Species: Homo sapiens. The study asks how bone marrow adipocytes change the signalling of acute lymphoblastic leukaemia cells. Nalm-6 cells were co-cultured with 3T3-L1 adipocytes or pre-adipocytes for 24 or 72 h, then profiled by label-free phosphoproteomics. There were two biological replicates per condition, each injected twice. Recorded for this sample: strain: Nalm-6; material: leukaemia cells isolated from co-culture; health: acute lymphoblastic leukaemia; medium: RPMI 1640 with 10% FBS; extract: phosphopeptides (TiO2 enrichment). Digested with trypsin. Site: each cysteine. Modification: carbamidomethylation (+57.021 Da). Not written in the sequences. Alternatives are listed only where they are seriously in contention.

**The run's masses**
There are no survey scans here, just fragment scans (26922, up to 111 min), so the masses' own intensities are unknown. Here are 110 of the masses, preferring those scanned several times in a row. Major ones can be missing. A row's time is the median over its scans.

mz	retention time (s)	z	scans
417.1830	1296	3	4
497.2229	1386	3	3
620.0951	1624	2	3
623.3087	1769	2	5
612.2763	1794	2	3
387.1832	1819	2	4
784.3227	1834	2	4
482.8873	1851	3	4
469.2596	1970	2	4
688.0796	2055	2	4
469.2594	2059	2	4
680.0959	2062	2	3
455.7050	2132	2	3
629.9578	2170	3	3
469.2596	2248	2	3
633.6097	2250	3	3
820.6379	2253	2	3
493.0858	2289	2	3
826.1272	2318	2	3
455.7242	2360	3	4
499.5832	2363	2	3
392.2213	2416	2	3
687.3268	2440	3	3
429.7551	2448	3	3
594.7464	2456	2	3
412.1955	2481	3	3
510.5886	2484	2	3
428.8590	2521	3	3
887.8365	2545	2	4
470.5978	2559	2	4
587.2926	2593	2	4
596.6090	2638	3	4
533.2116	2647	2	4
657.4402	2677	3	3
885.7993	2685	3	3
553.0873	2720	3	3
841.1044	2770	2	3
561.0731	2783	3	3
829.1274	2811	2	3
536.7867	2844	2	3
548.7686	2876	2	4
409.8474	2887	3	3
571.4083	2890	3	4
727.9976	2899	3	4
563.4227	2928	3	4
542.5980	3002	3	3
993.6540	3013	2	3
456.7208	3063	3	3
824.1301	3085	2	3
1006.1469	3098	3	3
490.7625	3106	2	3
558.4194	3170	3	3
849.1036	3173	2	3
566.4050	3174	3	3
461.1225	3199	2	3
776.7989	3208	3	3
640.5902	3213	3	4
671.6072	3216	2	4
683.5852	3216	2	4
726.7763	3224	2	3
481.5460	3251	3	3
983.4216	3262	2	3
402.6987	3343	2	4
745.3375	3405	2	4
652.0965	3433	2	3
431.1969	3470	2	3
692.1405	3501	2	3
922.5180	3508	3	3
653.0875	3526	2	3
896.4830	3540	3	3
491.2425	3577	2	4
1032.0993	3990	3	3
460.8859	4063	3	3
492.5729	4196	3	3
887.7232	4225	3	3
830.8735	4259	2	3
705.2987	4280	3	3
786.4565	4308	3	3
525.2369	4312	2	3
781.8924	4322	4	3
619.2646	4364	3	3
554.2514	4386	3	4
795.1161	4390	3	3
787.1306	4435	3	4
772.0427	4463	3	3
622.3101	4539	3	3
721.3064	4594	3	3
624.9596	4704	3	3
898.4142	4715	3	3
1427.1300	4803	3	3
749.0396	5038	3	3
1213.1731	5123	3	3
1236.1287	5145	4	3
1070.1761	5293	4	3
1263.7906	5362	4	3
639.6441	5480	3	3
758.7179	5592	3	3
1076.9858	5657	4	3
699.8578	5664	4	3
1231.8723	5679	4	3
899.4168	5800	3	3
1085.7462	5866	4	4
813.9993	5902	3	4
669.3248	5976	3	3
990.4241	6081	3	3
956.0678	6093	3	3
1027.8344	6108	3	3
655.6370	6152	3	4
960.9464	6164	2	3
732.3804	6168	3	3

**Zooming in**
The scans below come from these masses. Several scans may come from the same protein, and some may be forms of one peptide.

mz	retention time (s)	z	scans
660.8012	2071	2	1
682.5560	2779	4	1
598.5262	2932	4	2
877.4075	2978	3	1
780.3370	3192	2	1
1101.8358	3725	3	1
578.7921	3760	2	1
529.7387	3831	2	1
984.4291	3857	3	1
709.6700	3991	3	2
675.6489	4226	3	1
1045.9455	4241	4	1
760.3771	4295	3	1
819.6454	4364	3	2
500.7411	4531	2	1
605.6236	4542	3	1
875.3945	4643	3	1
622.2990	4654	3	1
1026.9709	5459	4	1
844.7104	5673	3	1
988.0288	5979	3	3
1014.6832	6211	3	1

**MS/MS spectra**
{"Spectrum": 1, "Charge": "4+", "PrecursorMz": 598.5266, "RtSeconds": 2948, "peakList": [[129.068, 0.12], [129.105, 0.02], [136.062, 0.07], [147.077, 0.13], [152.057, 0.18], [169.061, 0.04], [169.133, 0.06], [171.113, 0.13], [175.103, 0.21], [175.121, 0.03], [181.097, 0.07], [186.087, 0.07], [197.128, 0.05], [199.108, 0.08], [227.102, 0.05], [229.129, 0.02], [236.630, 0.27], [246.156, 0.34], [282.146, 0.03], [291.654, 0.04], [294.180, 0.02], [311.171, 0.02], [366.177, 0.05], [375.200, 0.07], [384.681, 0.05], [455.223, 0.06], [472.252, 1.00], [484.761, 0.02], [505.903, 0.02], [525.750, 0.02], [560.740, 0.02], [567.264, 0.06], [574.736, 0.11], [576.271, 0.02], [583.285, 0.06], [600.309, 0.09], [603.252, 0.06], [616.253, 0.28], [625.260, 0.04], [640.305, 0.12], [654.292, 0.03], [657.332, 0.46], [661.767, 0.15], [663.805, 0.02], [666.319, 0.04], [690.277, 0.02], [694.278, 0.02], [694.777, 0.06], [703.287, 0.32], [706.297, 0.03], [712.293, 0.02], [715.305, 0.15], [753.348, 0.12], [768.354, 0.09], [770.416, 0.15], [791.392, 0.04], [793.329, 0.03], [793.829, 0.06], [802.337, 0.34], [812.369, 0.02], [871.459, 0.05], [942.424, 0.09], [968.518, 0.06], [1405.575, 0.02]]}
Candidate peptides:
  SSPVNNHHS(ph)PGQTPTLGQPEAR (45%)
  SS(ph)PVNNHHSPGQTPTLGQPEAR (35%)
  S(ph)SPVNNHHSPGQTPTLGQPEAR (15%)
Protein: Centrosomal protein of 170 kDa (CEP170, Q5SW79) (or a close relative)
Annotated peaks (top candidate): 147.077: a2, 169.133: internal PV-CO, 171.113: internal LG, 175.121: y1, 181.097: internal TP-H2O, 186.087: internal GQ, 197.128: internal PV, 199.108: internal TP, 227.102: internal PE, 229.129: y2-NH3, 236.630: y4^2+, 246.156: y2, 291.654: y5-H2O^2+, 311.171: internal PVN, 375.200: y3, 455.223: y4-NH3, 472.252: y4, 484.761: y9^2+, 583.285: y5-NH3, 600.309: y5, 640.305: y6-NH3, 657.332: y6, 661.767: b12^2+, 703.287: b13-H2O^2+, 712.293: b13^2+, 770.416: y7, 802.337: b15-H2O^2+, 871.459: y8, 942.424: b9-H3PO4, 968.518: y9, 1405.575: b13-H2O

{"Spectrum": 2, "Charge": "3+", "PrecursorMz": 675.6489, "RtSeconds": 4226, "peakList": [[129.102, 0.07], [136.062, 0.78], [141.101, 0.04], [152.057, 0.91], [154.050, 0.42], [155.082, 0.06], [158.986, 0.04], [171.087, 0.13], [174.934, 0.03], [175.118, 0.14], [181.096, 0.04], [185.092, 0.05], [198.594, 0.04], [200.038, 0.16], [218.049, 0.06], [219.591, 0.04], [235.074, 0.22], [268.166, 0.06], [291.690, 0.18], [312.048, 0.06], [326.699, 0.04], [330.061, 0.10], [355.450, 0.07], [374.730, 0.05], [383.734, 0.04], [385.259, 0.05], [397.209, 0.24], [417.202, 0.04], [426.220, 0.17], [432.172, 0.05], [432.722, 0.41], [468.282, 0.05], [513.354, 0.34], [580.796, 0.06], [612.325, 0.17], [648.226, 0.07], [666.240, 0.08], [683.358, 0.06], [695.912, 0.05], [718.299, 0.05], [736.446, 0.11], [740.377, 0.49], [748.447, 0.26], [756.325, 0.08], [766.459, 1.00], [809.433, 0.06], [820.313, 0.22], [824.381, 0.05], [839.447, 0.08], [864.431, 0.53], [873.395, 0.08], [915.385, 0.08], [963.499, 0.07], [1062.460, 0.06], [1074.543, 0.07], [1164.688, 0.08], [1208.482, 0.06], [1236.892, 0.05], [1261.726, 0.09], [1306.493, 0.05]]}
Candidate peptides:
  SM(ox)GTGDTPGLEVPSS(ph)PLRK (85%)
Protein: Zinc finger C3HC-type protein 1 (ZC3HC1, Q86WB0)
Annotated peaks: 129.102: y1-H2O, 235.074: b2, 268.166: internal PGL, 291.690: y5-H3PO4^2+, 383.734: y7-H3PO4^2+, 397.209: internal PGLE, 432.722: y7^2+, 513.354: y4, 648.226: b7-H2O, 666.240: b7, 766.459: y7-H3PO4, 820.313: b9, 864.431: y7, 915.385: b10-H2O, 963.499: y8, 1074.543: y9-H2O, 1164.688: y11-H3PO4, 1261.726: y12-H3PO4

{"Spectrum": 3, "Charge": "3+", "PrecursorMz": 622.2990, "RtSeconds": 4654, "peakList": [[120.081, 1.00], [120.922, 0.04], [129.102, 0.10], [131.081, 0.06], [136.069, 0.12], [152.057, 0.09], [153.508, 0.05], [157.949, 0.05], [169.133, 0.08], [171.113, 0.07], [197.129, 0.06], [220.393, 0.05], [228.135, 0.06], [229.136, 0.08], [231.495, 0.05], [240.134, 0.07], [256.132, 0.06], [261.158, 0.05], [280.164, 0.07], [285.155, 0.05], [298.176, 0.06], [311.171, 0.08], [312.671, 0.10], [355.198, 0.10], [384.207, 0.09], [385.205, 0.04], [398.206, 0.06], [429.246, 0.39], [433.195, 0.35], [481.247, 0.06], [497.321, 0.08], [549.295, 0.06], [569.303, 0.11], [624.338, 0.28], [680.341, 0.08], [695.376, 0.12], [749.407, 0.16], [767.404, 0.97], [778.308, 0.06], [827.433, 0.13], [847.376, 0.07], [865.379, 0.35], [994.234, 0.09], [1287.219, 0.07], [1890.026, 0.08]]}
Candidate peptides:
  ASPVTSPAAAFPTAS(ph)PANK (90%)
Protein: Bromodomain adjacent to zinc finger domain protein 2A (BAZ2A, Q9UIF9)
Annotated peaks: 120.081: imm. F, 129.102: y1-H2O, 131.081: y2^2+, 169.133: internal PV-CO, 197.129: internal PV, 228.135: a3, 240.134: internal PAA, 256.132: b3, 261.158: y2, 280.164: internal PVT-H2O, 285.155: y6-H3PO4^2+, 298.176: internal PVT, 311.171: internal PAAA, 355.198: b4, 384.207: y8-H3PO4^2+, 429.246: y4, 433.195: y8^2+, 569.303: y6-H3PO4, 767.404: y8-H3PO4, 847.376: y8-H2O, 865.379: y8

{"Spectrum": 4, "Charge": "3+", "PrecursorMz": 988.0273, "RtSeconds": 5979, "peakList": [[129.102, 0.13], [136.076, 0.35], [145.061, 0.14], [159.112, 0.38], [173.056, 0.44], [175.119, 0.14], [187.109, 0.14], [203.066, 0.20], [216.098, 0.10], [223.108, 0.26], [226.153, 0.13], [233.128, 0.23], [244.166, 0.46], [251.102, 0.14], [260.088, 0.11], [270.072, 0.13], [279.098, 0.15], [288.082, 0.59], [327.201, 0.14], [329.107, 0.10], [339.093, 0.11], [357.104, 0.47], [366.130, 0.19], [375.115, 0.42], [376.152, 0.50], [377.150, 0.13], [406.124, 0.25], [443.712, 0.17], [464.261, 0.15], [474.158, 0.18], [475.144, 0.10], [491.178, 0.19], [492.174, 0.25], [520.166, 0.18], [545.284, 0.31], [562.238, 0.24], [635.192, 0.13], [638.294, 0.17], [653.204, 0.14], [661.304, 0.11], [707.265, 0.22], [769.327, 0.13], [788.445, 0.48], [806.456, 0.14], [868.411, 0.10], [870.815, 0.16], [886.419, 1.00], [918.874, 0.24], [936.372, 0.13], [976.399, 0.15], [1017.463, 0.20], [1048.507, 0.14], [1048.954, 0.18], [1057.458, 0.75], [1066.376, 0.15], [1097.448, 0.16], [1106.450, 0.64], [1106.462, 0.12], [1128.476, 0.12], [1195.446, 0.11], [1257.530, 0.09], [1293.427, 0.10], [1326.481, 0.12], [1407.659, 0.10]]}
Candidate peptides:
  DGDSYDPYDFS(ph)DTEEEMPQVHT(ph)PK (90%)
Protein: DNA replication licensing factor MCM3 (MCM3, P25205)
Annotated peaks: 129.102: y1-H2O, 136.076: imm. Y, 145.061: a2, 173.056: b2, 203.066: internal DS, 223.108: internal SY-CO, 226.153: y2-H2O, 244.166: y2, 251.102: internal SY, 260.088: a3, 270.072: b3-H2O, 279.098: internal YD, 288.082: b3, 327.201: y3-H3PO4, 357.104: b4-H2O, 366.130: internal DSY, 375.115: b4, 376.152: internal YDP, 443.712: y7^2+, 464.261: y4-H3PO4, 491.178: internal DPYD, 520.166: b5-H2O, 562.238: y4, 635.192: b6-H2O, 653.204: b6, 661.304: y5, 788.445: y7-H3PO4, 868.411: y7-H2O, 886.419: y7, 918.874: y15-H3PO4^2+, 976.399: y16-H3PO4^2+, 1017.463: y8, 1106.450: y18-H3PO4^2+, 1257.530: y10-H2O, 1407.659: y12-H3PO4

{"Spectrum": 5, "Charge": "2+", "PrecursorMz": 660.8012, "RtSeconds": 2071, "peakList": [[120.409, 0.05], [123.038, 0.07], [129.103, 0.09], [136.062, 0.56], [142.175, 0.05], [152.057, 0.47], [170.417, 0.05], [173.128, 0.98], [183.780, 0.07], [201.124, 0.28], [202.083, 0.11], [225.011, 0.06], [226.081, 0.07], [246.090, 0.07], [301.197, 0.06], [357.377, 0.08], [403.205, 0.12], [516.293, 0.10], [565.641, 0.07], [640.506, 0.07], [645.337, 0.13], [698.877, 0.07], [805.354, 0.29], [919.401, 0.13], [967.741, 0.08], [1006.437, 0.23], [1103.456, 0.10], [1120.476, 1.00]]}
Candidate peptides:
  TVNSNCEINNR (99%)
Protein: Pericentriolar material 1 protein (PCM1, Q15154)
Annotated peaks: 173.128: a2, 201.124: b2, 202.083: internal NS, 403.205: y3, 516.293: y4, 645.337: y5, 805.354: y6, 919.401: y7, 1006.437: y8, 1103.456: y9-NH3, 1120.476: y9

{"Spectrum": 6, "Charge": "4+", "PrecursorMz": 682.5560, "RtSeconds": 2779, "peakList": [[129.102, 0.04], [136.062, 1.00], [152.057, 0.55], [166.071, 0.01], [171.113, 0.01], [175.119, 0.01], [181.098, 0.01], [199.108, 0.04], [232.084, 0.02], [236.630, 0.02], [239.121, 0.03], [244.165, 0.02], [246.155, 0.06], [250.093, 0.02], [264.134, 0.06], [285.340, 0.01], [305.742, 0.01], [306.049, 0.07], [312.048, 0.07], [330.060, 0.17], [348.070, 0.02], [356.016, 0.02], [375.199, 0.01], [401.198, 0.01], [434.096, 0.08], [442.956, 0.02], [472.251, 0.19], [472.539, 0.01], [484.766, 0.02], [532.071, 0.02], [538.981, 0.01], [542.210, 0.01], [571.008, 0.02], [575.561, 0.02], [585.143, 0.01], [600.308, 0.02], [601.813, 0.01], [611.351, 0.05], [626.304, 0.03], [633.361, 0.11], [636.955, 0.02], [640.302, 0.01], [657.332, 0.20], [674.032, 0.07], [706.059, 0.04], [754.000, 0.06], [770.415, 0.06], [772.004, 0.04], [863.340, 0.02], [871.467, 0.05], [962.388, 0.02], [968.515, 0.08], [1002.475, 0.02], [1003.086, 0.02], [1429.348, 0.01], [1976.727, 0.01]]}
Candidate peptides:
  QKSS(ph)PVNNHHS(ph)PGQTPTLGQPEAR (40%)
  QKSS(ph)PVNNHHSPGQT(ph)PTLGQPEAR (15%)
  QKSSPVNNHHS(ph)PGQT(ph)PTLGQPEAR (10%)
  QKS(ph)SPVNNHHS(ph)PGQTPTLGQPEAR (10%)
Protein: Centrosomal protein of 170 kDa (CEP170, Q5SW79) (or a close relative), if the peptide is right
Annotated peaks (top candidate): 175.119: y1, 236.630: y4^2+, 246.155: y2, 375.199: y3, 472.251: y4, 484.766: y9^2+, 600.308: y5, 640.302: y6-NH3, 657.332: y6, 770.415: y7, 871.467: y8, 968.515: y9

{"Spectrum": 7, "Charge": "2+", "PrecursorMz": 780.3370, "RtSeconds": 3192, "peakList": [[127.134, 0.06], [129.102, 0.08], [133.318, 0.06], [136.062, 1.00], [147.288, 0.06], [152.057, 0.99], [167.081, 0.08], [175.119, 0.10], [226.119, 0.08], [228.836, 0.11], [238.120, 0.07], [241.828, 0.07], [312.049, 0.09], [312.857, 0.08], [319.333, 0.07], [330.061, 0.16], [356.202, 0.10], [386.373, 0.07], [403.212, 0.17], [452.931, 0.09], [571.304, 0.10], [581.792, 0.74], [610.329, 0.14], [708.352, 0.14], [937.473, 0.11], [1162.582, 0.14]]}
Candidate peptides: no reliable match

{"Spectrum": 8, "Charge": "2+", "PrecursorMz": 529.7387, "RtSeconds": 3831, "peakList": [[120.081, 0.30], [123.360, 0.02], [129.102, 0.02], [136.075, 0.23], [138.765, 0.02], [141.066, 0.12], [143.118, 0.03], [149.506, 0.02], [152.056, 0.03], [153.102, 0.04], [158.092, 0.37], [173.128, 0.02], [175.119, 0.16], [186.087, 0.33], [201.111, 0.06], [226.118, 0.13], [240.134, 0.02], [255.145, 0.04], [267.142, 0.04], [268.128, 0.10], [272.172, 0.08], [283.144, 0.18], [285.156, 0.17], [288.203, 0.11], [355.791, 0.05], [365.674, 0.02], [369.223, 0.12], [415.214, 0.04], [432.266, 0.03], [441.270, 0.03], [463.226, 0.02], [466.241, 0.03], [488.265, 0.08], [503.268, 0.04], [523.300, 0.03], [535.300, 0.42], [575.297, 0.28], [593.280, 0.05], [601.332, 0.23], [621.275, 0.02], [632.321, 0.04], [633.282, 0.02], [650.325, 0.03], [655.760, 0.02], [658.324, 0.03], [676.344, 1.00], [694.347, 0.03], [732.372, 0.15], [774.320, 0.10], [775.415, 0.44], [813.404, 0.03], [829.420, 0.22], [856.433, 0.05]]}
Candidate peptides:
  NAVTSMS(ph)IR (85%)
  NAVTS(ph)MSIR (15%)
Protein: Hyccin (HYCC1, Q9BYI3)
Annotated peaks (top candidate): 158.092: a2, 175.119: y1, 186.087: b2, 267.142: b3-H2O, 268.128: b3-NH3, 285.156: b3, 288.203: y2, 488.265: y4-H3PO4, 575.297: y5-H3PO4, 676.344: y6-H3PO4, 774.320: y6, 775.415: y7-H3PO4

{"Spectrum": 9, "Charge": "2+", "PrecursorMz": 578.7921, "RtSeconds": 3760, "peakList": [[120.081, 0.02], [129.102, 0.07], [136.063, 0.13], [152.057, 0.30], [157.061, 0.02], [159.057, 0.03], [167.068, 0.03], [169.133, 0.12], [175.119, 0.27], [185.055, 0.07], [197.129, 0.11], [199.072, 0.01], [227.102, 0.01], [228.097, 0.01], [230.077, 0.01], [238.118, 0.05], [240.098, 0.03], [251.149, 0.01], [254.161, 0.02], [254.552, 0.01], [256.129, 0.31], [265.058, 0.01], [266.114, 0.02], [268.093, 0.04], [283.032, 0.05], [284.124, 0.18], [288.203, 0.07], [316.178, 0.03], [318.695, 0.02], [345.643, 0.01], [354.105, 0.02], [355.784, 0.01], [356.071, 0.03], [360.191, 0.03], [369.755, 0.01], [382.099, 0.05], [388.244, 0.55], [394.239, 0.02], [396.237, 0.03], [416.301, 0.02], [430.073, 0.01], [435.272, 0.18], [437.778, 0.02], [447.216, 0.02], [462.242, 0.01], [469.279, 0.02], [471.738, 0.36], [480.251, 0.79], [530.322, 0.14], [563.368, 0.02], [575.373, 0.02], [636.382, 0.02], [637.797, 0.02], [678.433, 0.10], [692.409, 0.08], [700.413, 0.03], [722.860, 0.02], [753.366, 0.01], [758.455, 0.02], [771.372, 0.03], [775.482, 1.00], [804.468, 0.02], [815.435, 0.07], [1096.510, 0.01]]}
Candidate peptides:
  S(ph)DVPVYLKR (98%)
Protein: Centrosomal protein of 170 kDa (CEP170, Q5SW79)
Annotated peaks: 169.133: internal VP-CO, 175.119: y1, 185.055: b2-H3PO4, 197.129: internal VP, 283.032: b2, 284.124: b3-H3PO4, 354.105: a3, 360.191: internal PVY, 382.099: b3, 388.244: y6^2+, 416.301: y3, 437.778: y7^2+, 480.251: b5-H3PO4, 678.433: y5, 758.455: y6-NH3, 775.482: y6

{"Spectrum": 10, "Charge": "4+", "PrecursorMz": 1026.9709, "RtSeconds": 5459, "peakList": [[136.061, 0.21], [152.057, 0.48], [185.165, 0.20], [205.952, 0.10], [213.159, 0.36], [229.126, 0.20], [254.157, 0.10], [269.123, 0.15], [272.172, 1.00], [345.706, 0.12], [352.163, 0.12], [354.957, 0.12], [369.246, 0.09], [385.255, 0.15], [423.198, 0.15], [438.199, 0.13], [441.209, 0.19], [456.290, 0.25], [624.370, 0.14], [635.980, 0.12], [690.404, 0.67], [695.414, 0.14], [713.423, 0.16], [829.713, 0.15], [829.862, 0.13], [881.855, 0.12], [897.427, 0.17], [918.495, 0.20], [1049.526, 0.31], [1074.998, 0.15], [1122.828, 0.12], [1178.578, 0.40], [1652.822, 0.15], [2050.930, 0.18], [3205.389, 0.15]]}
Candidate peptides:
  IVVGSSVAPGNTAPS(ph)PSSPTS(ph)PTSDATTSLEMNNPHAIPR (10%)
  IVVGSSVAPGNTAPSPSS(ph)PTS(ph)PTSDATTSLEMNNPHAIPR (10%)
  IVVGSSVAPGNTAPS(ph)PSS(ph)PTSPTSDATTSLEMNNPHAIPR (10%)
Protein: Protein numb homolog (NUMB, P49757), if the peptide is right
Annotated peaks (top candidate): 185.165: a2, 213.159: b2, 269.123: internal PGN, 272.172: y2, 345.706: y6^2+, 369.246: b4, 385.255: y3, 441.209: internal PGNTA, 456.290: b5, 624.370: b7-H2O, 690.404: y6, 695.414: b8-H2O, 713.423: b8, 918.495: y8, 1049.526: y9, 1178.578: y10

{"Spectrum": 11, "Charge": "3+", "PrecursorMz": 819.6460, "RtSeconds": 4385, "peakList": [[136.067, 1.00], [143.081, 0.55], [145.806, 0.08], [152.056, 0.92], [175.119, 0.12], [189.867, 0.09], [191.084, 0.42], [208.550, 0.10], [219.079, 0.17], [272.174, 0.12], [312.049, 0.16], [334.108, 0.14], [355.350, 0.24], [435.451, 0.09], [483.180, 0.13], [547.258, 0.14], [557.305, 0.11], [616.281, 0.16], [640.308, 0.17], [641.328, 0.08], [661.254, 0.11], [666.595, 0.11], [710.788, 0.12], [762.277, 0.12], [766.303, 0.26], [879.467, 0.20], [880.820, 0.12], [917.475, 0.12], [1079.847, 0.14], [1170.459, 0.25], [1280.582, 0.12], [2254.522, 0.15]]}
Candidate peptides:
  SMDSYLNQSYGMDNHS(ph)GGGGGSR (90%)
Protein: DBIRD complex subunit ZNF326 (ZNF326, Q5BKZ1)
Annotated peaks: 175.119: y1, 191.084: a2, 219.079: b2, 334.108: b3, 483.180: y10^2+, 547.258: y7, 616.281: y8-H3PO4, 710.788: y15-H3PO4^2+, 880.820: y17^2+, 1170.459: y13-H3PO4

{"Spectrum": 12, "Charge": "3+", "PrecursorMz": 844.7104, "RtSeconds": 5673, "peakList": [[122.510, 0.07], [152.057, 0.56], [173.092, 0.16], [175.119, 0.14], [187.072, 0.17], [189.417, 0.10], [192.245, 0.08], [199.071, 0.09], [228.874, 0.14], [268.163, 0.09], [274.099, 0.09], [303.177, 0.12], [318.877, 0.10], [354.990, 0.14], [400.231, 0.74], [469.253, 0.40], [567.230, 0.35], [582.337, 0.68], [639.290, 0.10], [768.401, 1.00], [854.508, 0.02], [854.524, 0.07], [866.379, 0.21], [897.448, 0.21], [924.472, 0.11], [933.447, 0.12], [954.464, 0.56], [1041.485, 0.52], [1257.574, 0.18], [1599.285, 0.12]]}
Candidate peptides:
  ATLSSTSGLDLMSESGEGEIS(ph)PQR (99%)
Protein: LIM domain only protein 7 (LMO7, Q8WWI1)
Annotated peaks: 173.092: b2, 175.119: y1, 187.072: internal GE, 268.163: b3-H2O, 303.177: y2, 400.231: y3, 469.253: y4-H3PO4, 567.230: y4, 582.337: y5-H3PO4, 768.401: y7-H3PO4, 866.379: y7, 897.448: y8-H3PO4, 933.447: b10, 954.464: y9-H3PO4, 1257.574: y12-H3PO4

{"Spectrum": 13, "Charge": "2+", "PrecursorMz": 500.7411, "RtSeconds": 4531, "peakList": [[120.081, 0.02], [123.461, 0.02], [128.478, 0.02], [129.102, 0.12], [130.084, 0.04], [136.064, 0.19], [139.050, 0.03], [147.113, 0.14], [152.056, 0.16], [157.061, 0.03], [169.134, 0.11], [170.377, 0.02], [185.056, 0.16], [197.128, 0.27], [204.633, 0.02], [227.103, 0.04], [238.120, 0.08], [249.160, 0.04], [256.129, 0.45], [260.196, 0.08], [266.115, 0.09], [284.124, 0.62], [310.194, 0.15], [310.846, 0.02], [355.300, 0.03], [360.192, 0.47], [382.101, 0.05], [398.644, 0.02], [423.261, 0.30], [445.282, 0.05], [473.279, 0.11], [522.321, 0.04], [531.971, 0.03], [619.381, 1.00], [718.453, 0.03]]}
Relative to scan 9, the neutral mass is about 156.10 Da lighter. Recurring here: that scan's b3. Moved by the same mass, divided by the ion's charge: scan 9's y3 to 260.196 (y2 here), y6 to 619.381 (y5 here), y6^2+ to 310.194 (y5^2+ here).
Candidate peptides:
  S(ph)DVPVYLK (99%)
Protein: Centrosomal protein of 170 kDa (CEP170, Q5SW79)
Annotated peaks: 129.102: y1-H2O, 130.084: y1-NH3, 147.113: y1, 169.134: internal VP-CO, 185.056: b2-H3PO4, 197.128: internal VP, 260.196: y2, 284.124: b3-H3PO4, 310.194: y5^2+, 360.192: internal PVY, 382.101: b3, 423.261: y3, 473.279: internal PVYL, 619.381: y5, 718.453: y6

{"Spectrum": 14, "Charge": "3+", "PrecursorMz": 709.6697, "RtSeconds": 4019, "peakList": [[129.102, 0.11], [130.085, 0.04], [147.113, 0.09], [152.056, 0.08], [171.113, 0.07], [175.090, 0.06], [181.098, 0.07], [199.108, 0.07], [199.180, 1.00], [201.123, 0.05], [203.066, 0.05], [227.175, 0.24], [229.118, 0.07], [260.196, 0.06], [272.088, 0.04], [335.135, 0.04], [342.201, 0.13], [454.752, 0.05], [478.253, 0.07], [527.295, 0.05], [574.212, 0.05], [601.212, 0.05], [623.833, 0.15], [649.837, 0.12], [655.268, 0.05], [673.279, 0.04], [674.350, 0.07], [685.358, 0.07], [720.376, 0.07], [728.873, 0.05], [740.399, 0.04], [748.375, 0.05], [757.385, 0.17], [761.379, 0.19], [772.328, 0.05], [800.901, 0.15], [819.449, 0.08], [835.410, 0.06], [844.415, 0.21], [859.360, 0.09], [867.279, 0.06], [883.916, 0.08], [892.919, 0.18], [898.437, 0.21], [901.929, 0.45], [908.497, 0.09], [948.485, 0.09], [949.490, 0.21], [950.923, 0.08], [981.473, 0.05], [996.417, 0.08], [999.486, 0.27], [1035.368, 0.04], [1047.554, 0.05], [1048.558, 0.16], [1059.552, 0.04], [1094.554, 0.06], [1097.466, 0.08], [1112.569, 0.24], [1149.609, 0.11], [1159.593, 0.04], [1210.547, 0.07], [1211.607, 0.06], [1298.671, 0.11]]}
Candidate peptides:
  LIDSSGSASVLTHSSS(ph)GNSLK (35%)
  LIDSSGSASVLTHSS(ph)SGNSLK (30%)
  LIDSSGSASVLTHSSSGNS(ph)LK (30%)
Protein: Oxysterol-binding protein-related protein 9 (OSBPL9, Q96SU4)
Annotated peaks (top candidate): 129.102: y1-H2O, 130.085: y1-NH3, 147.113: y1, 199.180: a2, 201.123: internal SL, 203.066: internal DS, 227.175: b2, 229.118: internal ID, 260.196: y2, 342.201: b3, 649.837: y13-H3PO4^2+, 674.350: y7-H3PO4, 685.358: y14-H3PO4^2+, 728.873: y15-H3PO4^2+, 757.385: y16-H3PO4^2+, 761.379: y8-H3PO4, 772.328: y7, 800.901: y17-H3PO4^2+, 844.415: y18-H3PO4^2+, 859.360: y8, 898.437: y9-H3PO4, 901.929: y19-H3PO4^2+, 950.923: y19^2+, 996.417: y9, 999.486: y10-H3PO4, 1097.466: y10, 1112.569: y11-H3PO4, 1210.547: y11, 1298.671: y13-H3PO4

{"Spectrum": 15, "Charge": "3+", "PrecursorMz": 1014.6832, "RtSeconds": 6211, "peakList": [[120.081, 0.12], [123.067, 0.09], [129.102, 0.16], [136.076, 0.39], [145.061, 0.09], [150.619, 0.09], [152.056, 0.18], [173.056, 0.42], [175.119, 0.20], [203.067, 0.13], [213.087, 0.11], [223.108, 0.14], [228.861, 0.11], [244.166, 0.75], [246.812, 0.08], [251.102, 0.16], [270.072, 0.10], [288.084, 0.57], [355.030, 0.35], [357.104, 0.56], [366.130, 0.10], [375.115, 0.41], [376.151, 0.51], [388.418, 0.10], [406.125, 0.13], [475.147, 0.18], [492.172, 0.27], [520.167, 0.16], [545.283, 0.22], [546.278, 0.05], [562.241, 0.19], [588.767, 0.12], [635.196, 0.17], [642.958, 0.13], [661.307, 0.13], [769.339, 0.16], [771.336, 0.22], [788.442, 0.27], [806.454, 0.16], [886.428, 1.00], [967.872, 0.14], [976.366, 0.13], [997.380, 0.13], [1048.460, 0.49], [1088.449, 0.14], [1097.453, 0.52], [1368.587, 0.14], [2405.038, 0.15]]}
Candidate peptides:
  DGDSYDPY(ph)DFS(ph)DTEEEMPQVHT(ph)PK (40%)
  DGDSYDPY(ph)DFSDT(ph)EEEMPQVHT(ph)PK (35%)
Protein: DNA replication licensing factor MCM3 (MCM3, P25205), if the peptide is right
Annotated peaks (top candidate): 120.081: imm. F, 129.102: y1-H2O, 136.076: imm. Y, 145.061: a2, 173.056: b2, 203.067: internal DS, 213.087: internal DP, 223.108: internal SY-CO, 244.166: y2, 251.102: internal SY, 270.072: b3-H2O, 288.084: b3, 357.104: b4-H2O, 366.130: internal DSY, 375.115: b4, 376.151: internal YDP, 520.167: b5-H2O, 562.241: y4, 635.196: b6-H2O, 661.307: y5, 788.442: y7-H3PO4, 886.428: y7, 967.872: y15^2+

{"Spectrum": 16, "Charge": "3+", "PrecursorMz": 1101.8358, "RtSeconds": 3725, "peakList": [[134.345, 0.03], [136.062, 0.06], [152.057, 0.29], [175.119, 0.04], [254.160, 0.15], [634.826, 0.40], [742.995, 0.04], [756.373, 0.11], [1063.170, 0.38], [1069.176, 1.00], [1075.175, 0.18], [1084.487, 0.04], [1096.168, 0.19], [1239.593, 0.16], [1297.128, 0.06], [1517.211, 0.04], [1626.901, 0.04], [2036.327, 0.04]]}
Candidate peptides:
  RPQYS(ph)NPPVQGEVMEGADNQGAGEQGRPVR (35%)
  RPQY(ph)SNPPVQGEVMEGADNQGAGEQGRPVR (25%)
Protein: Y-box-binding protein 1 (YBX1, P67809), if the peptide is right
Annotated peaks (top candidate): 175.119: y1, 254.160: b2, 634.826: y12^2+, 756.373: y15^2+, 1069.176: p-H3PO4^3+, 1084.487: y21-NH3^2+, 1096.168: p-NH3^3+, 1239.593: y24^2+

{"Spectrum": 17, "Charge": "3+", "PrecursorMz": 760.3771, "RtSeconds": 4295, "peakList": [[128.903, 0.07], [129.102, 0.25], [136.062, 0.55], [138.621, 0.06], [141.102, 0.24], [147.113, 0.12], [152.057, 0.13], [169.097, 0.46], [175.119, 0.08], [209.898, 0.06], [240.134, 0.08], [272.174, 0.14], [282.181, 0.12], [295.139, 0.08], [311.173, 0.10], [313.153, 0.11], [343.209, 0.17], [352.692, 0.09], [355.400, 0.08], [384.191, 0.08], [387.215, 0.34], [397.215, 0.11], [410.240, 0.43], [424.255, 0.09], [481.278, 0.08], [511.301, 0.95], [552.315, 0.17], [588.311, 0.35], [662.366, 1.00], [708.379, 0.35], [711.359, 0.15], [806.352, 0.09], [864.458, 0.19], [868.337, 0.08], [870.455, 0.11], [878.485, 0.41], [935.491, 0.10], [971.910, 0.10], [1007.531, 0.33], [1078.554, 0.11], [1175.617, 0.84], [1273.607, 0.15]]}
Candidate peptides:
  AAPALQPSQAAPAEGIS(ph)QPAPAR (99%)
Protein: Double homeobox protein 4C (DUX4L9, Q6RFH8) (or a close relative)
Annotated peaks: 141.102: internal AP-CO, 169.097: internal AP, 175.119: y1, 240.134: b3, 282.181: internal PAL, 295.139: internal QPS-H2O, 311.173: b4, 313.153: internal QPS, 343.209: y3, 384.191: internal PSQA, 397.215: y4-NH3, 410.240: internal PALQ, 424.255: b5, 511.301: y5, 552.315: b6, 588.311: y12-H3PO4^2+, 708.379: y7-H3PO4, 806.352: y7, 864.458: b9, 878.485: y9-H3PO4, 935.491: b10, 1007.531: y10-H3PO4, 1078.554: y11-H3PO4, 1175.617: y12-H3PO4, 1273.607: y12

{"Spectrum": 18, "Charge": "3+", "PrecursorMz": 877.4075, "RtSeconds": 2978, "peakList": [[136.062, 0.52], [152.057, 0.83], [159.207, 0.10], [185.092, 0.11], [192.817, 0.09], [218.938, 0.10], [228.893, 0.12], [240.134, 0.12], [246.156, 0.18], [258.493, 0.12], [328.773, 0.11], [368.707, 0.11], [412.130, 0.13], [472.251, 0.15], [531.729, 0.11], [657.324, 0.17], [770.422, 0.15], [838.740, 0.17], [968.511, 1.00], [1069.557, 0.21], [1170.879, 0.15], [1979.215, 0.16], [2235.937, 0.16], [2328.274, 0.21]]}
Candidate peptides:
  (pyro)-QKSSPVNNHHS(ph)PGQTPTLGQPEAR (45%)
  (pyro)-QKSS(ph)PVNNHHSPGQTPTLGQPEAR (30%)
  (pyro)-QKS(ph)SPVNNHHSPGQTPTLGQPEAR (10%)
Protein: Centrosomal protein of 170 kDa (CEP170, Q5SW79) (or a close relative)
Annotated peaks (top candidate): 240.134: b2, 246.156: y2, 472.251: y4, 657.324: y6, 770.422: y7, 968.511: y9, 1069.557: y10

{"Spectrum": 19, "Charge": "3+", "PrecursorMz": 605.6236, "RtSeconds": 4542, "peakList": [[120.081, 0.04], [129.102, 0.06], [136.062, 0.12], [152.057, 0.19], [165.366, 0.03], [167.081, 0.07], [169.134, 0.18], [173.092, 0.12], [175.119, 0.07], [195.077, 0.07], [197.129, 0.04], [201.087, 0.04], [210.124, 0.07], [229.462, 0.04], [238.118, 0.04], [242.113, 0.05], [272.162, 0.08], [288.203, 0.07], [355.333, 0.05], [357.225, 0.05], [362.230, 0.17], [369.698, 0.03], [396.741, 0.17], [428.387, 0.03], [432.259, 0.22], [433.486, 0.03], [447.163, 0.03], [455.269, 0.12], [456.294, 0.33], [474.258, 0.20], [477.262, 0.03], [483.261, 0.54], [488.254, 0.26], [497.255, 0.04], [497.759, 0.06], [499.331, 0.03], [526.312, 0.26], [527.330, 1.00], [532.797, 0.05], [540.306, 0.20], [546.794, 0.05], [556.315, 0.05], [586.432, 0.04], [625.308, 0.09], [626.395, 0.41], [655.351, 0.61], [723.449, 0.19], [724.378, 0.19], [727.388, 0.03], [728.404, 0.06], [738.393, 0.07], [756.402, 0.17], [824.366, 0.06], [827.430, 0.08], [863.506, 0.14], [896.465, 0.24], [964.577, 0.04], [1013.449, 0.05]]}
Candidate peptides:
  RQGLAETAS(ph)PVAVS(ph)LR (99%)
Protein: Pericentriolar material 1 protein (PCM1, Q15154)
Annotated peaks: 169.134: internal PV-CO, 173.092: internal TA, 175.119: y1, 197.129: internal PV, 201.087: internal AE, 288.203: y2, 357.225: y3-H3PO4, 362.230: y7-H3PO4^2+, 369.698: b7-H2O^2+, 455.269: b4, 456.294: y4-H3PO4, 497.255: b10-H3PO4^2+, 526.312: b5, 527.330: y5-H3PO4, 546.794: b11-H3PO4^2+, 625.308: y5, 626.395: y6-H3PO4, 655.351: b6, 723.449: y7-H3PO4, 724.378: y6, 728.404: a7, 738.393: b7-H2O, 756.402: b7, 827.430: b8, 896.465: b9-H3PO4

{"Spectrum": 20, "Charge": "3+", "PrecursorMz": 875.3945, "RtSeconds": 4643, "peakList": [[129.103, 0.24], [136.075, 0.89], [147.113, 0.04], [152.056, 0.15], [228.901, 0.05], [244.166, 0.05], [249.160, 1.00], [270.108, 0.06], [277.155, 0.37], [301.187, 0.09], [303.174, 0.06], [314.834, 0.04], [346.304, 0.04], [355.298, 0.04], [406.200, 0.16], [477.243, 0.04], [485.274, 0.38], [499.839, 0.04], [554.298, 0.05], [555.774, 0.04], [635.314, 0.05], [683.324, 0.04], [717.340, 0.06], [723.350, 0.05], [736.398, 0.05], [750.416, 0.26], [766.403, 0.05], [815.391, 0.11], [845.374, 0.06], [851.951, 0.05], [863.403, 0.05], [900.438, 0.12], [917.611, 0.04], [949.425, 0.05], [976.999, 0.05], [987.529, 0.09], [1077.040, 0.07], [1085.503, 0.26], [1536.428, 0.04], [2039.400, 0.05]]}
Candidate peptides:
  YLEASYGLGQGSSKPAS(ph)PVS(ph)PSGPK (95%)
Protein: SH2 domain-containing protein 3C (SH2D3C, Q8N5H7)
Annotated peaks: 129.103: y1-H2O, 136.075: imm. Y, 147.113: y1, 244.166: y2, 249.160: a2, 277.155: b2, 301.187: y3, 406.200: b3, 477.243: b4, 485.274: y5, 554.298: y6-H3PO4, 750.416: y8-H3PO4, 815.391: y17-H3PO4^2+, 900.438: y19-H3PO4^2+, 949.425: y19^2+, 1085.503: y11-H3PO4

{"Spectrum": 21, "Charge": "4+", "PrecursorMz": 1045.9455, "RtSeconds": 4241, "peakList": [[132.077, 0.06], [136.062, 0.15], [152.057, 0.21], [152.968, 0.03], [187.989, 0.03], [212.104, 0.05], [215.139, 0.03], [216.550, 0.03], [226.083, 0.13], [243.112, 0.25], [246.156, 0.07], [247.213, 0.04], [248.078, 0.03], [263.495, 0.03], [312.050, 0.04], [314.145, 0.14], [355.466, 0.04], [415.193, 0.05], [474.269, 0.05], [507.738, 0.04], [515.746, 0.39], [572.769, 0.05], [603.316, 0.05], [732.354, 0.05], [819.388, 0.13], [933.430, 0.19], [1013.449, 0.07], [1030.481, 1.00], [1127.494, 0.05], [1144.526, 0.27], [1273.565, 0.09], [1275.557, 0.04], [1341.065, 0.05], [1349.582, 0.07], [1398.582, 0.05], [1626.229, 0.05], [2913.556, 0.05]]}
Candidate peptides:
  NQATSATSEKDNDDDQS(ph)DKGTYTIELENPNSEEVEAR (20%)
  NQATSATS(ph)EKDNDDDQSDKGTYTIELENPNSEEVEAR (20%)
  NQATS(ph)ATSEKDNDDDQSDKGTYTIELENPNSEEVEAR (15%)
  NQATSATSEKDNDDDQSDKGTYT(ph)IELENPNSEEVEAR (10%)
Protein: Centrosomal protein of 170 kDa (CEP170, Q5SW79), if the peptide is right
Annotated peaks (top candidate): 212.104: internal NP, 215.139: internal TI, 226.083: b2-NH3, 243.112: b2, 246.156: y2, 314.145: b3, 415.193: b4, 474.269: y4, 515.746: y9^2+, 572.769: y10^2+, 603.316: y5, 732.354: y6, 819.388: y7, 933.430: y8, 1013.449: y9-NH3, 1030.481: y9, 1127.494: y10-NH3, 1144.526: y10, 1273.565: y11

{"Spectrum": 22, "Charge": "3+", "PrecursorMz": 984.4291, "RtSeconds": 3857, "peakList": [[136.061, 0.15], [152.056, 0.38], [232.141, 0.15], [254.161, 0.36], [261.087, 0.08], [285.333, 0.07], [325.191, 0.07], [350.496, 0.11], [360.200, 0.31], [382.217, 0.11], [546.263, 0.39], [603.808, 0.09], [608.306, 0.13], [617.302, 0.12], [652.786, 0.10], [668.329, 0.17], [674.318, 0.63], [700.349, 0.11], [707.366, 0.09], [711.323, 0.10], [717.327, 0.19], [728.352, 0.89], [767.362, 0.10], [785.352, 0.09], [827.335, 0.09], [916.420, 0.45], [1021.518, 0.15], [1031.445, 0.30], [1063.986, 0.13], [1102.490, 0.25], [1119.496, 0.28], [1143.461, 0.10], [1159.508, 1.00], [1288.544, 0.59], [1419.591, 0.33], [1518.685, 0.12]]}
Candidate peptides:
  RPQYS(ph)NPPVQGEVMEGADNQGAGEQGR (99%)
Protein: Y-box-binding protein 1 (YBX1, P67809)
Annotated peaks: 232.141: y2, 254.161: b2, 360.200: y3, 382.217: b3, 546.263: y5, 603.808: b11-H3PO4^2+, 608.306: internal PPVQGE, 617.302: y6, 652.786: b11^2+, 668.329: b12-H3PO4^2+, 674.318: y7, 717.327: b12^2+, 728.352: b6-H3PO4, 785.352: y8-NH3, 916.420: y9, 1021.518: b9-H3PO4, 1031.445: y10, 1102.490: y11, 1119.496: b9, 1159.508: y12, 1288.544: y13, 1419.591: y14, 1518.685: y15

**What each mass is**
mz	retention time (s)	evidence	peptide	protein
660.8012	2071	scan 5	TVNSNCEINNR	PCM1
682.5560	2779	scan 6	QKSS(ph)PVNNHHS(ph)PGQTPTLGQPEAR (only a guess)	CEP170 (or a close relative), if the peptide is right
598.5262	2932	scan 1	SSPVNNHHS(ph)PGQTPTLGQPEAR (site uncertain)	CEP170 (or a close relative)
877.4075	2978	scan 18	(pyro)-QKSSPVNNHHS(ph)PGQTPTLGQPEAR (site uncertain)	CEP170 (or a close relative)
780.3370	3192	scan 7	unknown	-
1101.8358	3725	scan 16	RPQYS(ph)NPPVQGEVMEGADNQGAGEQGRPVR (only a guess)	YBX1, if the peptide is right
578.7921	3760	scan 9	S(ph)DVPVYLKR	CEP170
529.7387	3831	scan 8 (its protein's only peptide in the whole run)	NAVTSMS(ph)IR (site uncertain)	HYCC1 (rests on one peptide)
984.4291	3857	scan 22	RPQYS(ph)NPPVQGEVMEGADNQGAGEQGR	YBX1
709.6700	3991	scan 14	LIDSSGSASVLTHSSS(ph)GNSLK (site uncertain)	OSBPL9
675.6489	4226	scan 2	SM(ox)GTGDTPGLEVPSS(ph)PLRK	ZC3HC1
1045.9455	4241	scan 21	NQATSATSEKDNDDDQS(ph)DKGTYTIELENPNSEEVEAR (only a guess)	CEP170, if the peptide is right
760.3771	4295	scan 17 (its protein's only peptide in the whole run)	AAPALQPSQAAPAEGIS(ph)QPAPAR	DUX4L9 (or a close relative) (rests on one peptide)
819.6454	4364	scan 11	SMDSYLNQSYGMDNHS(ph)GGGGGSR	ZNF326
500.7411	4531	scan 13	S(ph)DVPVYLK	CEP170
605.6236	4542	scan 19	RQGLAETAS(ph)PVAVS(ph)LR	PCM1
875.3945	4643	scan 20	YLEASYGLGQGSSKPAS(ph)PVS(ph)PSGPK	SH2D3C
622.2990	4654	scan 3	ASPVTSPAAAFPTAS(ph)PANK	BAZ2A
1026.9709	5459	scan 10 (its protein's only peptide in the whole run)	IVVGSSVAPGNTAPS(ph)PSSPTS(ph)PTSDATTSLEMNNPHAIPR (only a guess)	NUMB, if the peptide is right (rests on one peptide)
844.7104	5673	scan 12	ATLSSTSGLDLMSESGEGEIS(ph)PQR	LMO7
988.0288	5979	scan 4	DGDSYDPYDFS(ph)DTEEEMPQVHT(ph)PK	MCM3
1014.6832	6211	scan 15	DGDSYDPY(ph)DFS(ph)DTEEEMPQVHT(ph)PK (only a guess)	MCM3, if the peptide is right

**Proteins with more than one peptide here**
- Scans 1, 9, 13 and 18: 4 peptides of Centrosomal protein of 170 kDa (CEP170, Q5SW79). These scans cover residues 359-367 and 1519-1542 of its 1584 residues. 2 of the peptides could also come from a close relative. Scans 6 and 21 may belong here too.
- Scans 5 and 19: 2 peptides of Pericentriolar material 1 protein (PCM1, Q15154). These scans cover residues 577-587 and 853-868 of its 2024 residues.